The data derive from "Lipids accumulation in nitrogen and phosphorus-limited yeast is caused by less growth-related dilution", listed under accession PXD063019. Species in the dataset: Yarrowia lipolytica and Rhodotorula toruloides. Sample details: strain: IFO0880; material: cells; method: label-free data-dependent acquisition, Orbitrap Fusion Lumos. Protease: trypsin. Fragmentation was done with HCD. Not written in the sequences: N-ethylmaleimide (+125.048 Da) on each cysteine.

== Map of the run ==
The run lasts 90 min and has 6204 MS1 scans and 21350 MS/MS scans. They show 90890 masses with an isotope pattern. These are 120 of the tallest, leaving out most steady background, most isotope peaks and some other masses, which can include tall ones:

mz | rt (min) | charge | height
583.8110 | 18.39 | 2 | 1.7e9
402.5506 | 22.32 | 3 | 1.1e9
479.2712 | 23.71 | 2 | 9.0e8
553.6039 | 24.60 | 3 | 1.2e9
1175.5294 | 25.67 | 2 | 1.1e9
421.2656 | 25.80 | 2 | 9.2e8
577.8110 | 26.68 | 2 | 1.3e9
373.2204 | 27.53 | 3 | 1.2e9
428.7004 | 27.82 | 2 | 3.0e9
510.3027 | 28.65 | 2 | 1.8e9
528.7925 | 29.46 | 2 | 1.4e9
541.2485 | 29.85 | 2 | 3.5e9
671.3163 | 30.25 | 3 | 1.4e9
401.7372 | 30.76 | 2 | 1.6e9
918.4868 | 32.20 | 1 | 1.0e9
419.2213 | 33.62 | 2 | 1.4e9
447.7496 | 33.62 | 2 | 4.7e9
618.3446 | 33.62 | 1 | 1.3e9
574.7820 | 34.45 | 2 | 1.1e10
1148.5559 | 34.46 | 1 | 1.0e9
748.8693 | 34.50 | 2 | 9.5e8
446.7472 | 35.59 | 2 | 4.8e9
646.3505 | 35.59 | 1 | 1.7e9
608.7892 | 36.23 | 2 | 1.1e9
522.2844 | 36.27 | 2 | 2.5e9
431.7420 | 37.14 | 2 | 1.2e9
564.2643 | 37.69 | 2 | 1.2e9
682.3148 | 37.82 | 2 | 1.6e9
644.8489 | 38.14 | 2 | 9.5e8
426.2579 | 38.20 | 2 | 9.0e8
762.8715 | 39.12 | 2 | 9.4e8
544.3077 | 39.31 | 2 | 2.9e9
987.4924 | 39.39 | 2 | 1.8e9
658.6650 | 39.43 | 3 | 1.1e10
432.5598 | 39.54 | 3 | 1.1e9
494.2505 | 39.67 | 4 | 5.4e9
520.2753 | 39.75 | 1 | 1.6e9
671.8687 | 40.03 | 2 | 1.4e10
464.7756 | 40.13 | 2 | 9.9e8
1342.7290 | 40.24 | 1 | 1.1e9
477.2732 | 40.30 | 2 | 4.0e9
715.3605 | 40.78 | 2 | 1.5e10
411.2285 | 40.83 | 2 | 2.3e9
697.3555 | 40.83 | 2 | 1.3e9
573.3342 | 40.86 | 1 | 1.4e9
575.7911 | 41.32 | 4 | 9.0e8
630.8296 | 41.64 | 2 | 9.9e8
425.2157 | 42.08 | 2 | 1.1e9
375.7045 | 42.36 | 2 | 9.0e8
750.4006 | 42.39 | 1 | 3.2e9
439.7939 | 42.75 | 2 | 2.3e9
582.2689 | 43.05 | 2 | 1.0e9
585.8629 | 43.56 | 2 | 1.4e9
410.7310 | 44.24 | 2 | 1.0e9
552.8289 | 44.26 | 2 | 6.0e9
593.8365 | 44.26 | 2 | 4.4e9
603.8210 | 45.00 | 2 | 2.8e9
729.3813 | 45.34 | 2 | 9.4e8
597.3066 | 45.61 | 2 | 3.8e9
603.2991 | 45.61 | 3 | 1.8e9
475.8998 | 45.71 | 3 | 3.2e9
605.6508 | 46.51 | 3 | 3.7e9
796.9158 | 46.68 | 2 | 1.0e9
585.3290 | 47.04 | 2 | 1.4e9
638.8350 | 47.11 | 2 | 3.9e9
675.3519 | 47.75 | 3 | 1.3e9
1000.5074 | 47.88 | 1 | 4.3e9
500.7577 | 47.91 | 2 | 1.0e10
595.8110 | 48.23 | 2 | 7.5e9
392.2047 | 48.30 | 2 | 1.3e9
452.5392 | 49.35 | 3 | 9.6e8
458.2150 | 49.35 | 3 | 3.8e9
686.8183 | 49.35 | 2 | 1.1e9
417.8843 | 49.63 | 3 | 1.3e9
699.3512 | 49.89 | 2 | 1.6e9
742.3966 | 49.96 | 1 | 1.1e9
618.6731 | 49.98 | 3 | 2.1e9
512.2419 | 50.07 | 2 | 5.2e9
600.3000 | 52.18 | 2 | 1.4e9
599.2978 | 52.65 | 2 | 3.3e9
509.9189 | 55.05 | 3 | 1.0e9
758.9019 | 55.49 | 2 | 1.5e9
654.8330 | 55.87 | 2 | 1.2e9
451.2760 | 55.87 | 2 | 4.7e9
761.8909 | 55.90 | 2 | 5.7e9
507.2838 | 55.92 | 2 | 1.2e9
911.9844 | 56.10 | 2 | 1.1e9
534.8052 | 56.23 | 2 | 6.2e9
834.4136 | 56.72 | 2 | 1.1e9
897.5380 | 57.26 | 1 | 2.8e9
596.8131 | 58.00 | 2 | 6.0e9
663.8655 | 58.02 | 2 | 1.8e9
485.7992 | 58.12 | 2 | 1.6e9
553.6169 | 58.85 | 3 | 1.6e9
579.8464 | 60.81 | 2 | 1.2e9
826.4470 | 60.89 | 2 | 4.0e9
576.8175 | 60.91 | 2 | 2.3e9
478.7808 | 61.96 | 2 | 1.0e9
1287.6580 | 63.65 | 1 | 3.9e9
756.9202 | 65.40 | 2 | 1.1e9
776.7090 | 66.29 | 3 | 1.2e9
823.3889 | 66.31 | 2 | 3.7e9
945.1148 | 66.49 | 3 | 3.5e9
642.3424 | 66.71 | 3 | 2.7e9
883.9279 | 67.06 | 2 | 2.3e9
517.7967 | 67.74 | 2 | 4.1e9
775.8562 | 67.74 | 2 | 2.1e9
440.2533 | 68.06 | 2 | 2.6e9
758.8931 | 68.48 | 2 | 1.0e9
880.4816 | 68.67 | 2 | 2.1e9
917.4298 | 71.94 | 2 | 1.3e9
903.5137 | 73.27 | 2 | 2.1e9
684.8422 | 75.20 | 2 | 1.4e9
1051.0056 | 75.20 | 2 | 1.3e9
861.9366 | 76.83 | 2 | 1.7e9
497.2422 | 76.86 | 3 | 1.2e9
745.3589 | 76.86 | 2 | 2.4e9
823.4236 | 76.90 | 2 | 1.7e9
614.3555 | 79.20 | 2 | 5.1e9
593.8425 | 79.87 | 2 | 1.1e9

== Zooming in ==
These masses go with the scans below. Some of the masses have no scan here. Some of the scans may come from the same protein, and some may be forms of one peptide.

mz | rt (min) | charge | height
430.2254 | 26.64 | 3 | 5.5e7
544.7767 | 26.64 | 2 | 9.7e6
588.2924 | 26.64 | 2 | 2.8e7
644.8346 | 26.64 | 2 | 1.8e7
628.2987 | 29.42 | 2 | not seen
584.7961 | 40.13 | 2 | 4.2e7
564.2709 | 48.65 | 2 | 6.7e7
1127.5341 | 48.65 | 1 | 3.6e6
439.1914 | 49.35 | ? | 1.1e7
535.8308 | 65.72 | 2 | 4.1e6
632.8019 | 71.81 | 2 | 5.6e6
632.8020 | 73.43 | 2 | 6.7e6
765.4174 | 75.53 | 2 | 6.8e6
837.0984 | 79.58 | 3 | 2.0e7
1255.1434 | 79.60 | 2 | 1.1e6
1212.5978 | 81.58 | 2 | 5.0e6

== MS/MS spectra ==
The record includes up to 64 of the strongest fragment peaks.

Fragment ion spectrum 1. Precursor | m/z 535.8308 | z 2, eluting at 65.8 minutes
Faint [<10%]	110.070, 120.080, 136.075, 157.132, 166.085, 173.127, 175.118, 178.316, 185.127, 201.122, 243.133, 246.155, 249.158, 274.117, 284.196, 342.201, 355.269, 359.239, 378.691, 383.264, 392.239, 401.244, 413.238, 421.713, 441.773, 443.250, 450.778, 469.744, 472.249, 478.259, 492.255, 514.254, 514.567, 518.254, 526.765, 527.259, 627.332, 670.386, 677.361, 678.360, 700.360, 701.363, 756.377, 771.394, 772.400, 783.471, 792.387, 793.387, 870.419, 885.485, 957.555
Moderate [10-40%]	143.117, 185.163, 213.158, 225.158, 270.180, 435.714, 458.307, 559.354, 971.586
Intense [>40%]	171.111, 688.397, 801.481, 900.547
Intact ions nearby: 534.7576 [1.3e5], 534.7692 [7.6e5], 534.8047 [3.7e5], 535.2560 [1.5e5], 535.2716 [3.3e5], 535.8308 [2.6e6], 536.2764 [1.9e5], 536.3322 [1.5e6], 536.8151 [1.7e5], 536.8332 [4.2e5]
Ion assignments: y1 at 175.118, y2 at 246.155, y3 at 359.239, y4 at 458.307, y5 at 559.354, y6 at 688.397, y7 at 801.481, y7++ at 401.244, y8 at 900.547, y8++ at 450.778, y9 at 971.586, b2 at 171.111, b3 at 270.180, b4 at 383.264, y6-H2O at 670.386, y7-H2O at 783.471, y7-H2O++ at 392.239, y8-H2O++ at 441.773, a2 at 143.117, a4 at 355.269, int. LA-CO at 157.132, int. TV-CO at 173.127, int. LA at 185.127, int. VL-CO at 185.163, int. TV at 201.122, int. VL at 213.158, int. LE at 243.133, int. AVL at 284.196, int. VLE at 342.201, int. AVLE at 413.238, int. VLET at 443.250
Top candidate: VAVLETVLAR
P(correct): 99%
Protein: RHTO0S05e07646g1_1 (RHTO0S_05e07646g, A0A061AT52)

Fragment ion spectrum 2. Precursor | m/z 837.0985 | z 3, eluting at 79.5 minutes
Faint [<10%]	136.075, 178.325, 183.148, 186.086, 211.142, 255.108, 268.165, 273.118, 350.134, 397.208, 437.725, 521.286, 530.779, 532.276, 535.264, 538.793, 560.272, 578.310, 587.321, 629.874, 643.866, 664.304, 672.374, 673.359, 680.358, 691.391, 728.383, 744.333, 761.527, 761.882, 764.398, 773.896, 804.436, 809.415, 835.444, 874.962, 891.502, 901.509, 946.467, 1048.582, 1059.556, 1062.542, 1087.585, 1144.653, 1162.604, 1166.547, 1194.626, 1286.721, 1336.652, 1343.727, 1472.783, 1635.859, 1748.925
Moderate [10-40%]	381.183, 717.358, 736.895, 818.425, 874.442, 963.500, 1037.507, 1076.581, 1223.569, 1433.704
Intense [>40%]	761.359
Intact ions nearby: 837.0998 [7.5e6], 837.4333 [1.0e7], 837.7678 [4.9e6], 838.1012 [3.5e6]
Ion assignments: y4 at 535.264, y5 at 664.304, y6 at 761.359, y6++ at 381.183, y7 at 874.442, y7++ at 437.725, y8 at 1037.507, y9 at 1166.547, y10 at 1223.569, y11 at 1336.652, y12 at 1433.704, y12++ at 717.358, y13++ at 773.896, y19++ at 1062.542, y21++ at 1162.604, b2 at 186.086, b3 at 273.118, b8 at 764.398, b9 at 835.444, b10 at 963.500, b11 at 1076.581, b11++ at 538.793, b12++ at 587.321, b13 at 1286.721, b13++ at 643.866, b14 at 1343.727, b14++ at 672.374, b15 at 1472.783, b15++ at 736.895, b16 at 1635.859, b16++ at 818.425, b17 at 1748.925, b17++ at 874.962, y6-NH3 at 744.333, b3-H2O at 255.108, b10-NH3 at 946.467, b11-NH3 at 1059.556, b12-H2O++ at 578.310, b15-NH3++ at 728.383, b16-H2O++ at 809.415, a11 at 1048.582, int. LP-CO at 183.148, int. LP at 211.142, int. PIG at 268.165, int. GEY at 350.134, int. PIGE at 397.208, int. PIGEY at 560.272, immonium Y at 136.075
Top candidate: ANSLGIAHAQLPIGEYLPEMQTR
P(correct): 99%
Protein: tRNA (guanine(9)-N1)-methyltransferase (FGENESH: predicted gene_2.659, A0A0K3C7F0)

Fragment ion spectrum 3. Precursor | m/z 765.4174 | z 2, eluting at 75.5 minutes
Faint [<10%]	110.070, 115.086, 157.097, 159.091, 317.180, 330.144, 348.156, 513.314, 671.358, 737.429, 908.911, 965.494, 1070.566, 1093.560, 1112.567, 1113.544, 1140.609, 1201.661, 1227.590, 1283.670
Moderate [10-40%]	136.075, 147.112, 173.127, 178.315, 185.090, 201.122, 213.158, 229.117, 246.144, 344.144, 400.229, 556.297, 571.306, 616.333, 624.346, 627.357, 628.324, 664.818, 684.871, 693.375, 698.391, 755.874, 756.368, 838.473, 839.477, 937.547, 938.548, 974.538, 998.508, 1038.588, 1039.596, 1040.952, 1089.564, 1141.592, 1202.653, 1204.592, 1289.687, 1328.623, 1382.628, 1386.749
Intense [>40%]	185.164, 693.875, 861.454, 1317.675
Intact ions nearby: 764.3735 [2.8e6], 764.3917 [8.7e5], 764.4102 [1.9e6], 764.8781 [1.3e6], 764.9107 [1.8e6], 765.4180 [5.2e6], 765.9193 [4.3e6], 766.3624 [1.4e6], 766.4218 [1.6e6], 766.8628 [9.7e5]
Ion assignments: y3 at 400.229, y4 at 513.314, y5 at 627.357, y6 at 698.391, y7 at 861.454, y8 at 974.538, y9 at 1089.564, y10 at 1204.592, y11 at 1317.675, b2 at 213.158, b5 at 556.297, a2 at 185.164, int. LDD at 344.144, immonium Y at 136.075
Top candidate: LVLDDIYANLPQR
P(correct): 99%
Protein: RHTO0S05e07646g1_1 (RHTO0S_05e07646g, A0A061AT52)

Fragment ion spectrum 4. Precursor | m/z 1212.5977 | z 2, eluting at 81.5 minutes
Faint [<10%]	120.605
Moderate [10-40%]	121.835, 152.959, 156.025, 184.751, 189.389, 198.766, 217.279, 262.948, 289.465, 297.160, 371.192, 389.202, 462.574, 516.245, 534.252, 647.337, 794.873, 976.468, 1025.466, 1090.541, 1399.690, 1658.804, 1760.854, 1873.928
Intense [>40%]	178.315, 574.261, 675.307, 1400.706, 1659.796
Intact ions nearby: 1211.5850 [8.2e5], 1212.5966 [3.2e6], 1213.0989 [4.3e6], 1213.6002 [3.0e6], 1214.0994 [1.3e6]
Ion assignments: y5 at 574.261, y6 at 675.307, y9 at 976.468, y16 at 1658.804, b4 at 389.202, b10 at 1025.466, b4-H2O at 371.192, b5-H2O at 534.252, b6-H2O at 647.337, y16 13C at 1659.796
Top candidate: STVTYLTGDSPNVLTSLTPGHTY
P(correct): 90%
Protein: tRNA (guanine(9)-N1)-methyltransferase (FGENESH: predicted gene_2.659, A0A0K3C7F0)

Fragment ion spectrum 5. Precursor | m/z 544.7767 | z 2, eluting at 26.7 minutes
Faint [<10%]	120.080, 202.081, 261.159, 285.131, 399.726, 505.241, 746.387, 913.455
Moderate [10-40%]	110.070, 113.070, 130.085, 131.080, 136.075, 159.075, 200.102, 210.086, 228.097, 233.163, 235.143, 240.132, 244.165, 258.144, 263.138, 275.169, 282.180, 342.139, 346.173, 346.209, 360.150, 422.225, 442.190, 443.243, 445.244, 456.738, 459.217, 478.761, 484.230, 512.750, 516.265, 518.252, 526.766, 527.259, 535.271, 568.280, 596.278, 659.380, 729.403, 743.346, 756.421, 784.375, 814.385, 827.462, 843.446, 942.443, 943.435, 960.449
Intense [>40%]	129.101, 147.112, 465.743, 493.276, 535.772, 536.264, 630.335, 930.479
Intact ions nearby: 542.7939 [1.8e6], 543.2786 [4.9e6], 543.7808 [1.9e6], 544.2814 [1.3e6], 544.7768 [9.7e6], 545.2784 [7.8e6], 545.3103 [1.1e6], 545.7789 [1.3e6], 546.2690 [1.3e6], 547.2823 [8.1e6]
Ion assignments: y1 at 147.112, y2 at 275.169, y3 at 346.209, y4 at 493.276, y5 at 630.335, y6 at 729.403, y7 at 843.446, y7++ at 422.225, y8 at 930.479, y8++ at 465.743, y9++ at 516.265, b2 at 159.075, b4 at 360.150, b5 at 459.217, b6 at 596.278, b7 at 743.346, b8 at 814.385, b9 at 942.443, y1-H2O at 129.101, y1-NH3 at 130.085, y2-NH3 at 258.144, y8-NH3 at 913.455, y8-H2O++ at 456.738, b3-H2O at 228.097, b4-H2O at 342.139, b5-NH3 at 442.190, a2 at 131.080, a6 at 568.280, p-H2O++ at 535.772, p-NH3++ at 536.264, int. AQ at 200.102, int. SN at 202.081, int. HFAQ at 484.230, immonium H at 110.070, immonium F at 120.080
Top candidate: GTSNVHFAQK
P(correct): 99%
Protein: Nicotinate phosphoribosyltransferase (FGENESH: predicted gene_12.200, A0A0K3CKI7)

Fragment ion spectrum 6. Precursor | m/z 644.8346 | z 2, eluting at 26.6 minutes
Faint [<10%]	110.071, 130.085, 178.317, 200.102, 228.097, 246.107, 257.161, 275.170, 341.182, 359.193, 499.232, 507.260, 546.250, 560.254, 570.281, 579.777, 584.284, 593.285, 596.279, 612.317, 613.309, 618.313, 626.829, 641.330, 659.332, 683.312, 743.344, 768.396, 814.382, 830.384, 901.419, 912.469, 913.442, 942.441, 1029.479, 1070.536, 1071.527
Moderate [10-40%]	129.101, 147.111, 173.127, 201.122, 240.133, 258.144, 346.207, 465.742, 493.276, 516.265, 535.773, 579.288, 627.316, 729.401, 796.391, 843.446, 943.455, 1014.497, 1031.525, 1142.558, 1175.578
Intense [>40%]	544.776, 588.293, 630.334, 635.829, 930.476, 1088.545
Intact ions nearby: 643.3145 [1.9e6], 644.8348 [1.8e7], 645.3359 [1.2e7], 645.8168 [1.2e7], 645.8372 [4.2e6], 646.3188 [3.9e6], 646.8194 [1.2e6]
Relative to scan 5, the neutral mass is about 200.12 Da heavier. The two peak together, so the shorter may have broken off the longer in the ion source. Shared peaks include that scan's y3, y4, y5, y6, y7, y8, y8++ and y9++. Moved by the same mass: that scan's b2 to 359.193 (b4 here), b5 to 659.332 (b7 here), b6 to 796.391 (b8 here), b7 to 943.455 (b9 here), b8 to 1014.497 (b10 here).
Ion assignments: y1 at 147.111, y2 at 275.170, y3 at 346.207, y4 at 493.276, y5 at 630.334, y6 at 729.401, y7 at 843.446, y8 at 930.476, y8++ at 465.742, y9 at 1031.525, y9++ at 516.265, y10 at 1088.545, y10++ at 544.776, y11 at 1175.578, y11++ at 588.293, b2 at 201.122, b3 at 258.144, b4 at 359.193, b7 at 659.332, b8 at 796.391, b9 at 943.455, b10 at 1014.497, b11 at 1142.558, y1-H2O at 129.101, y1-NH3 at 130.085, y2-H2O at 257.161, y5-NH3 at 613.309, y8-H2O at 912.469, y8-NH3 at 913.442, y9-H2O++ at 507.260, y10-H2O at 1070.536, y10-NH3 at 1071.527, y10-H2O++ at 535.773, y11-H2O++ at 579.288, y11-NH3++ at 579.777, b3-H2O at 240.133, b4-H2O at 341.182, b7-H2O at 641.330, a2 at 173.127, a8 at 768.396, p-H2O++ at 635.829, int. AQ at 200.102, int. SGT-H2O at 228.097, int. SGT at 246.107, immonium H at 110.071
Top candidate: LSGTSNVHFAQK
P(correct): 99%
Protein: Nicotinate phosphoribosyltransferase (FGENESH: predicted gene_12.200, A0A0K3CKI7)

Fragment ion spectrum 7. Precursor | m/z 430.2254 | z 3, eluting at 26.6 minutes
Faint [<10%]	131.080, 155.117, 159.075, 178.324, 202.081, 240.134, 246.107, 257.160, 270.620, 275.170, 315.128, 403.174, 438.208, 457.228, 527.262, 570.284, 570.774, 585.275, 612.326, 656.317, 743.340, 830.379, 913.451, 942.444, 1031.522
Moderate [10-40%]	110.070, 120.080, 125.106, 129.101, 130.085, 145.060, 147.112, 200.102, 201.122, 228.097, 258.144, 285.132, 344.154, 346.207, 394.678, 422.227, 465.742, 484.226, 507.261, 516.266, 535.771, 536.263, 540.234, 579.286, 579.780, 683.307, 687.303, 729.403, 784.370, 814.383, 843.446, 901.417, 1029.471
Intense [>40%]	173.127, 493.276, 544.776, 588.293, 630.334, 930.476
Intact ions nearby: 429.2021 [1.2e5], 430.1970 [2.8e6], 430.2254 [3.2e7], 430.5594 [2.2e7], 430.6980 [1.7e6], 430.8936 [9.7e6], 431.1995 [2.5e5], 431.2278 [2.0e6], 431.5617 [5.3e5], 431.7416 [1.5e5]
Same neutral mass as scan 6, in a different charge state and at about the same time. Shared peaks include that scan's y6, y7, y8, y8++, y9, y9++, y10++ and y11++.
Ion assignments: y1 at 147.112, y2 at 275.170, y3 at 346.207, y4 at 493.276, y5 at 630.334, y6 at 729.403, y7 at 843.446, y7++ at 422.227, y8 at 930.476, y8++ at 465.742, y9 at 1031.522, y9++ at 516.266, y10++ at 544.776, y11++ at 588.293, b2 at 201.122, b3 at 258.144, y1-H2O at 129.101, y1-NH3 at 130.085, y2-H2O at 257.160, y8-NH3 at 913.451, y8-NH3++ at 457.228, y9-H2O++ at 507.261, y10-H2O++ at 535.771, y10-NH3++ at 536.263, y11-H2O++ at 579.286, y11-NH3++ at 579.780, b3-H2O at 240.134, a2 at 173.127, int. GT-CO at 131.080, int. SG at 145.060, int. GT at 159.075, int. AQ at 200.102, int. SN at 202.081, int. SGT-H2O at 228.097, int. SGT at 246.107, int. HF at 285.132, int. SNVH at 438.208, int. HFAQ at 484.226, immonium H at 110.070, immonium F at 120.080
Top candidate: LSGTSNVHFAQK
P(correct): 99%
Protein: Nicotinate phosphoribosyltransferase (FGENESH: predicted gene_12.200, A0A0K3CKI7)

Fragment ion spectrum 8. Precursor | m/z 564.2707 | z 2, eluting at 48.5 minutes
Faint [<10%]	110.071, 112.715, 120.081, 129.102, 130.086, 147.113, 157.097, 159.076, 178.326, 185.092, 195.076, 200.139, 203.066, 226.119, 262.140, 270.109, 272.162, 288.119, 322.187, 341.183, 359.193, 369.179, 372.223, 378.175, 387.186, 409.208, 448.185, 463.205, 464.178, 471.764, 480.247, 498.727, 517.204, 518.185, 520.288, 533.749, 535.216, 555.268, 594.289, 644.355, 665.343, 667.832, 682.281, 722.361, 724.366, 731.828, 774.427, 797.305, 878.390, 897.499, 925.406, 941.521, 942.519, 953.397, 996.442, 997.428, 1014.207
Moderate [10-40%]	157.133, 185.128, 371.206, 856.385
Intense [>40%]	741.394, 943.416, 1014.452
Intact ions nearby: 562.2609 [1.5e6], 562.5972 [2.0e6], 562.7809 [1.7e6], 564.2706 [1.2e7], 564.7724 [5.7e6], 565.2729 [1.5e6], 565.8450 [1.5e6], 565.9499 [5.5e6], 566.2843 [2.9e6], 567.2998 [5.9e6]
Ion assignments: y1 at 147.113, y2 at 262.140, y3 at 409.208, y4 at 480.247, y5 at 594.289, y7 at 856.385, y8 at 943.416, y9 at 1014.452, b2 at 185.128, b3 at 272.162, b4 at 387.186, y1-H2O at 129.102, y1-NH3 at 130.086, y8-H2O at 925.406, y8-H2O++ at 463.205, y9-H2O at 996.442, y9-NH3 at 997.428, y9-H2O++ at 498.727, b4-H2O at 369.179, a2 at 157.133, a4 at 359.193, p-H2O++ at 555.268, int. AS at 159.076, int. SD at 203.066, int. DFNA at 448.185, int. SDFN at 464.178, immonium F at 120.081
Top candidate: IASDFNAFDK
P(correct): 99%
Protein: BY PROTMAP: gi|647399587|emb|CDR44466.1| RHTO0S09e04632g1_1 [Rhodosporidium toruloides] (FGENESH: predicted gene_11.156, A0A0K3CJG4)

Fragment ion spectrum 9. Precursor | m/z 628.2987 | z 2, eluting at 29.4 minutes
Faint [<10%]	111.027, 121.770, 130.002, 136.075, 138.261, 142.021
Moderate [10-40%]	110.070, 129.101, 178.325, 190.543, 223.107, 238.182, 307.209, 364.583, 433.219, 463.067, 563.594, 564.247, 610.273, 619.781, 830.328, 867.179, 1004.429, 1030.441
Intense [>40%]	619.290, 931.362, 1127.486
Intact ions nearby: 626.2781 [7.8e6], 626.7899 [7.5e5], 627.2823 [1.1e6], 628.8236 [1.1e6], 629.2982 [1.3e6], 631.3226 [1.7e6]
Ion assignments: y5 at 830.328, y6 at 931.362, y7 at 1030.441, y8 at 1127.486, y8++ at 564.247, b3-H2O at 307.209, p-H2O++ at 619.290, p-NH3++ at 619.781
Top candidate: KPVTCAQCR
P(correct): 99%
Protein: RHTO0S07e07228g1_1 (RHTO0S_07e07228g, A0A061B0Q4)

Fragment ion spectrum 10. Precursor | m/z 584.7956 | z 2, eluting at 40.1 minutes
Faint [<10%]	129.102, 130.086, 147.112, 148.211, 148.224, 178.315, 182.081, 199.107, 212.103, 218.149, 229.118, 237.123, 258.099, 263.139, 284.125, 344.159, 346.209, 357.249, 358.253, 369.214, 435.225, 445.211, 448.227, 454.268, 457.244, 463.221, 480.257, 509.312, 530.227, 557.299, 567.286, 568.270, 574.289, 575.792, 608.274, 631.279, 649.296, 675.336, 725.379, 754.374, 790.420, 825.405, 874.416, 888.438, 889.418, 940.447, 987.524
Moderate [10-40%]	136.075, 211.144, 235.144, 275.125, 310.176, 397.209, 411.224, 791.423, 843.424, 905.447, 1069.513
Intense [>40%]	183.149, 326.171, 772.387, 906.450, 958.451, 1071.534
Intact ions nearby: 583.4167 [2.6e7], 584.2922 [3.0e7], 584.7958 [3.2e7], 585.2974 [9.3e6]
Ion assignments: y1 at 147.112, y2 at 310.176, y3 at 411.224, y4 at 574.289, y5 at 675.336, y6 at 772.387, y7 at 843.424, y8 at 958.451, y9 at 1071.534, b2 at 211.144, b3 at 326.171, b4 at 397.209, y1-H2O at 129.102, y1-NH3 at 130.086, y6-H2O at 754.374, y8-H2O at 940.447, a2 at 183.149, a4 at 369.214, p-H2O++ at 575.792, int. PT at 199.107, int. LD at 229.118, int. DAP at 284.125, int. PTYT at 463.221, immonium Y at 136.075
Top candidate: PLDAPTYTYK
P(correct): 99%
Protein: Arginase (RHTO0S_04e10506g, A0A061ARP5)

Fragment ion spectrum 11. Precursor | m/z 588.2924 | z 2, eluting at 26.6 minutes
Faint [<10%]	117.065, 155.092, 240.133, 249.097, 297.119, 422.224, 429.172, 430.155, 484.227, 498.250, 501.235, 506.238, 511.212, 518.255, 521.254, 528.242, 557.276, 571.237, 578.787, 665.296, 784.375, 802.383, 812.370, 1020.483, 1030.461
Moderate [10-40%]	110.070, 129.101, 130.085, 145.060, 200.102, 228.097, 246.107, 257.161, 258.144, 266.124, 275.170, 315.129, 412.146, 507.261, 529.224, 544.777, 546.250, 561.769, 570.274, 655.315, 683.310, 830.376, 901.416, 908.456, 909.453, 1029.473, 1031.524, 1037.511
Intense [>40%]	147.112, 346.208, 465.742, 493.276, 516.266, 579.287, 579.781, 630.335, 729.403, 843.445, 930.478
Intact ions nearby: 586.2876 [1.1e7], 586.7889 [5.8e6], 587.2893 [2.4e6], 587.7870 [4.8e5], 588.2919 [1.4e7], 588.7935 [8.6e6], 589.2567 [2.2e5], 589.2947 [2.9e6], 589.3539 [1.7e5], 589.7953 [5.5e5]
Relative to scan 5, this peptide measures about 87.03 Da heavier. The two peak together, so the shorter may have broken off the longer in the ion source. Recurring here: scan 5's y4, y5, y6, y7, y7++, y8, y8++ and y9++. Shifted by that mass: scan 5's b2 to 246.107 (b3 here), b5 to 546.250 (b6 here), b6 to 683.310 (b7 here), b7 to 830.376 (b8 here), b8 to 901.416 (b9 here).
Ion assignments: y1 at 147.112, y2 at 275.170, y3 at 346.208, y4 at 493.276, y5 at 630.335, y6 at 729.403, y7 at 843.445, y7++ at 422.224, y8 at 930.478, y8++ at 465.742, y9 at 1031.524, y9++ at 516.266, y10++ at 544.777, b2 at 145.060, b3 at 246.107, b6 at 546.250, b7 at 683.310, b8 at 830.376, b9 at 901.416, b10 at 1029.473, y1-H2O at 129.101, y1-NH3 at 130.085, y2-H2O at 257.161, y2-NH3 at 258.144, y9-H2O++ at 507.261, b3-H2O at 228.097, b4-H2O at 315.129, b5-H2O at 429.172, b5-NH3 at 430.155, b6-H2O at 528.242, b6-NH3 at 529.224, b7-H2O at 665.296, b8-H2O at 812.370, b10-H2O++ at 506.238, a2 at 117.065, a6 at 518.255, a7 at 655.315, a8 at 802.383, p-H2O++ at 579.287, p-NH3++ at 579.781, int. AQ at 200.102, int. HFAQ at 484.227, immonium H at 110.070
Top candidate: SGTSNVHFAQK
P(correct): 99%
Protein: Nicotinate phosphoribosyltransferase (FGENESH: predicted gene_12.200, A0A0K3CKI7)

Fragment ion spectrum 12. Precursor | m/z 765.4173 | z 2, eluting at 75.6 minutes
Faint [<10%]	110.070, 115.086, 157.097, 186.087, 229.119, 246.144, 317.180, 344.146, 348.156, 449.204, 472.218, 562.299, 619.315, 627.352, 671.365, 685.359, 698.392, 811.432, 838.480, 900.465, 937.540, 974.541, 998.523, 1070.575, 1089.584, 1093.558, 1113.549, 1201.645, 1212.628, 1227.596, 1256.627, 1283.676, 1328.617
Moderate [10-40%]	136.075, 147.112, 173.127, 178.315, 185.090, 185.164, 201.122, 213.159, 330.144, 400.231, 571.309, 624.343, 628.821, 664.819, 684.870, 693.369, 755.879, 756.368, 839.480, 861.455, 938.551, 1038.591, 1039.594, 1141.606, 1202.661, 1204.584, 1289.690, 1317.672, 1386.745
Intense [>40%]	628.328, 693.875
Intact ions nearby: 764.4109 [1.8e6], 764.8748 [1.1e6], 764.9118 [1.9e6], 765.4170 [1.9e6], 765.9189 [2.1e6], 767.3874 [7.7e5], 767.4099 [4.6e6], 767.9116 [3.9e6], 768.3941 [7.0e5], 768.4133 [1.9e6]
The same precursor as scan 3 and at about the same time. Recurring here: scan 3's y3, y5, y6, y7, y8, y9, y10 and y11.
Ion assignments: y3 at 400.231, y5 at 627.352, y6 at 698.392, y7 at 861.455, y8 at 974.541, y9 at 1089.584, y10 at 1204.584, y11 at 1317.672, b2 at 213.159, a2 at 185.164, immonium Y at 136.075
Top candidate: LVLDDIYANLPQR
P(correct): 99%
Protein: RHTO0S05e07646g1_1 (RHTO0S_05e07646g, A0A061AT52)

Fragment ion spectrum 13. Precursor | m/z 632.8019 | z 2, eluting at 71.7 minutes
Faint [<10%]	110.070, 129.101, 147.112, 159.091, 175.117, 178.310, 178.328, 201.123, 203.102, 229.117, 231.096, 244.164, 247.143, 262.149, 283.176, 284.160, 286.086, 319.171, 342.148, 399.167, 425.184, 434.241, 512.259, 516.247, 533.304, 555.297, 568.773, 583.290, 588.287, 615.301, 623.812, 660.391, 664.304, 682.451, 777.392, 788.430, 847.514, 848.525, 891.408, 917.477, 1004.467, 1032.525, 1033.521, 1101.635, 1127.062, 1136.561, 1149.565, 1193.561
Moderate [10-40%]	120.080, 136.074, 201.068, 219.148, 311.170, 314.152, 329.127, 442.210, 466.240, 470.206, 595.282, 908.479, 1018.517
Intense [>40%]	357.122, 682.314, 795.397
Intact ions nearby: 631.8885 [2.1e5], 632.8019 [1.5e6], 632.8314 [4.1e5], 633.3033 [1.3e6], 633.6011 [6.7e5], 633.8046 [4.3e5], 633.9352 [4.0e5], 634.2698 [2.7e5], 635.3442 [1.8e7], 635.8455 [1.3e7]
Ion assignments: y1 at 175.117, y2 at 262.149, y3 at 319.171, y4 at 466.240, y5 at 595.282, y6 at 682.314, y7 at 795.397, y8 at 908.479, y9++ at 568.773, y10 at 1193.561, b3 at 357.122, b4 at 470.206, b5 at 583.290, y6-H2O at 664.304, y7-H2O at 777.392, a3 at 329.127, a4 at 442.210, a5 at 555.297, int. LS at 201.123, int. GC at 286.086, int. CI-CO at 314.152, int. CI at 342.148, int. GCI at 399.167, immonium F at 120.080
Top candidate: AGCILSEFGSR
P(correct): 99%
Protein: Nicotinate phosphoribosyltransferase (FGENESH: predicted gene_12.200, A0A0K3CKI7)

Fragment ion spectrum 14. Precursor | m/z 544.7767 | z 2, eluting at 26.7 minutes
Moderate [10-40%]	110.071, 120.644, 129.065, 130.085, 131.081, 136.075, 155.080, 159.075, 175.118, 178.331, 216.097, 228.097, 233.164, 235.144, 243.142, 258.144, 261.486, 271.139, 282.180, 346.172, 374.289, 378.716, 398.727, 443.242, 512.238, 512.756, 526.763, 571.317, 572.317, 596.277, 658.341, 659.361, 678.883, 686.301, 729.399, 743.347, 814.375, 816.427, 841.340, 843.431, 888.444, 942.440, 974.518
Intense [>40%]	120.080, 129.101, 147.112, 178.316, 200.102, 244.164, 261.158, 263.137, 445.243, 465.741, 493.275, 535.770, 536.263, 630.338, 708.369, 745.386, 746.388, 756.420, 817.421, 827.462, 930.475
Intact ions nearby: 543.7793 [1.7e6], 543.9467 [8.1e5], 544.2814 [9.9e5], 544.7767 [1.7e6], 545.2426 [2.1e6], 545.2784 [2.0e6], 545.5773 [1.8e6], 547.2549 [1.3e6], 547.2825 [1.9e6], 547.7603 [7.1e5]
The same precursor as scan 5 and at about the same time. The peaks in common include that scan's b9, y1, y4, y5, y6, y7, y8 and y8++.
Ion assignments: y1 at 147.112, y4 at 493.275, y5 at 630.338, y6 at 729.399, y7 at 843.431, y8 at 930.475, y8++ at 465.741, b2 at 159.075, b6 at 596.277, b7 at 743.347, b8 at 814.375, b9 at 942.440, y1-H2O at 129.101, y1-NH3 at 130.085, y2-NH3 at 258.144, b3-H2O at 228.097, a2 at 131.081, p-H2O++ at 535.770, p-NH3++ at 536.263, immonium H at 110.071, immonium F at 120.080
Top candidate: GTSNVHFAQK
P(correct): 99%
Protein: Nicotinate phosphoribosyltransferase (FGENESH: predicted gene_12.200, A0A0K3CKI7)

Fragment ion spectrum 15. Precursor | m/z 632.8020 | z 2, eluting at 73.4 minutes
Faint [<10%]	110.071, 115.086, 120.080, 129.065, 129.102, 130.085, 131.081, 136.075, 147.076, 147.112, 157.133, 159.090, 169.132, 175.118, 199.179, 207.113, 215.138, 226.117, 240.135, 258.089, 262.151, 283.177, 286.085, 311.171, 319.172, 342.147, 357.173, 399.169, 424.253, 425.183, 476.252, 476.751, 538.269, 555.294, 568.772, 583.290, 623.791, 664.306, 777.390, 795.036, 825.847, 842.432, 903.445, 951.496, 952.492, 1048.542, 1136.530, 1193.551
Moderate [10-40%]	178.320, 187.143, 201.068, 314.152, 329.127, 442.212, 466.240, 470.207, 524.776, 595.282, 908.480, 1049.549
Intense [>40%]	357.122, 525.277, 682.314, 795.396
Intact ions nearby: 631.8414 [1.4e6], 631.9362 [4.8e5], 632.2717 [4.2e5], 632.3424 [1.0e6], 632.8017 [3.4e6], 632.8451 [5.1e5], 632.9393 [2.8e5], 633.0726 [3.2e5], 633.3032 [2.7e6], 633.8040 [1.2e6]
Same precursor as scan 13, but 2 min later. Shared peaks include that scan's y3, y4, y5, y6, y7, y8, y9++ and y10.
Ion assignments: y1 at 175.118, y2 at 262.151, y3 at 319.172, y4 at 466.240, y5 at 595.282, y6 at 682.314, y7 at 795.396, y8 at 908.480, y9 at 1136.530, y9++ at 568.772, y10 at 1193.551, b2 at 129.065, b3 at 357.122, b4 at 470.207, b5 at 583.290, y6-H2O at 664.306, y7-H2O at 777.390, a3 at 329.127, a4 at 442.212, a5 at 555.294, p-H2O++ at 623.791, int. GC-CO at 258.089, int. GC at 286.085, int. CI-CO at 314.152, int. CI at 342.147, int. GCI at 399.169, immonium F at 120.080
Top candidate: AGCILSEFGSR
P(correct): 99%
Protein: Nicotinate phosphoribosyltransferase (FGENESH: predicted gene_12.200, A0A0K3CKI7)

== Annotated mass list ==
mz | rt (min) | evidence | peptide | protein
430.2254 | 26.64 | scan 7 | LSGTSNVHFAQK | Nicotinate phosphoribosyltransferase (A0A0K3CKI7)
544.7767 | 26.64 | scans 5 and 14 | GTSNVHFAQK | Nicotinate phosphoribosyltransferase (A0A0K3CKI7)
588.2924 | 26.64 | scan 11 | SGTSNVHFAQK | Nicotinate phosphoribosyltransferase (A0A0K3CKI7)
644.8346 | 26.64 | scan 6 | LSGTSNVHFAQK | Nicotinate phosphoribosyltransferase (A0A0K3CKI7)
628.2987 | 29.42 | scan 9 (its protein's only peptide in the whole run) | KPVTCAQCR | RHTO0S07e07228g1_1 (A0A061B0Q4) (rests on one peptide)
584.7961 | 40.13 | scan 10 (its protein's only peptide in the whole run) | PLDAPTYTYK | Arginase (A0A061ARP5) (rests on one peptide)
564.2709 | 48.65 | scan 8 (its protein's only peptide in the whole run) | IASDFNAFDK | BY PROTMAP: gi|647399587|emb|CDR44466.1| RHTO0S09e04632g1_1 [Rhodosporidium toruloides] (A0A0K3CJG4) (rests on one peptide)
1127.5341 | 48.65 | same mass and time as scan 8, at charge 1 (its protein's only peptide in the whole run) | IASDFNAFDK | BY PROTMAP: gi|647399587|emb|CDR44466.1| RHTO0S09e04632g1_1 [Rhodosporidium toruloides] (A0A0K3CJG4) (rests on one peptide)
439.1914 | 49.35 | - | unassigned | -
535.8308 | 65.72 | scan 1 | VAVLETVLAR | RHTO0S05e07646g1_1 (A0A061AT52)
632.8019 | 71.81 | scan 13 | AGCILSEFGSR | Nicotinate phosphoribosyltransferase (A0A0K3CKI7)
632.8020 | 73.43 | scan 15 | AGCILSEFGSR | Nicotinate phosphoribosyltransferase (A0A0K3CKI7)
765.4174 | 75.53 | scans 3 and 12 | LVLDDIYANLPQR | RHTO0S05e07646g1_1 (A0A061AT52)
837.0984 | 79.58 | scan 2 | ANSLGIAHAQLPIGEYLPEMQTR | tRNA (guanine(9)-N1)-methyltransferase (A0A0K3C7F0)
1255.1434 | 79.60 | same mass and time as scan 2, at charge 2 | ANSLGIAHAQLPIGEYLPEMQTR | tRNA (guanine(9)-N1)-methyltransferase (A0A0K3C7F0)
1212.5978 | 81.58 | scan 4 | STVTYLTGDSPNVLTSLTPGHTY | tRNA (guanine(9)-N1)-methyltransferase (A0A0K3C7F0)

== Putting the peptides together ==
- Scans 1, 3 and 12: 2 peptides of RHTO0S05e07646g1_1 (RHTO0S_05e07646g, A0A061AT52). These scans cover residues 139-148 and 275-287 of its 870 residues.
- Scans 2 and 4: 2 peptides of tRNA (guanine(9)-N1)-methyltransferase (FGENESH: predicted gene_2.659, A0A0K3C7F0). These scans cover residues 293-315 and 334-356 of its 499 residues.
- Scans 5, 6, 7, 11, 13, 14 and 15: 4 peptides of Nicotinate phosphoribosyltransferase (FGENESH: predicted gene_12.200, A0A0K3CKI7). These scans cover residues 177-187 and 220-231 of its 454 residues.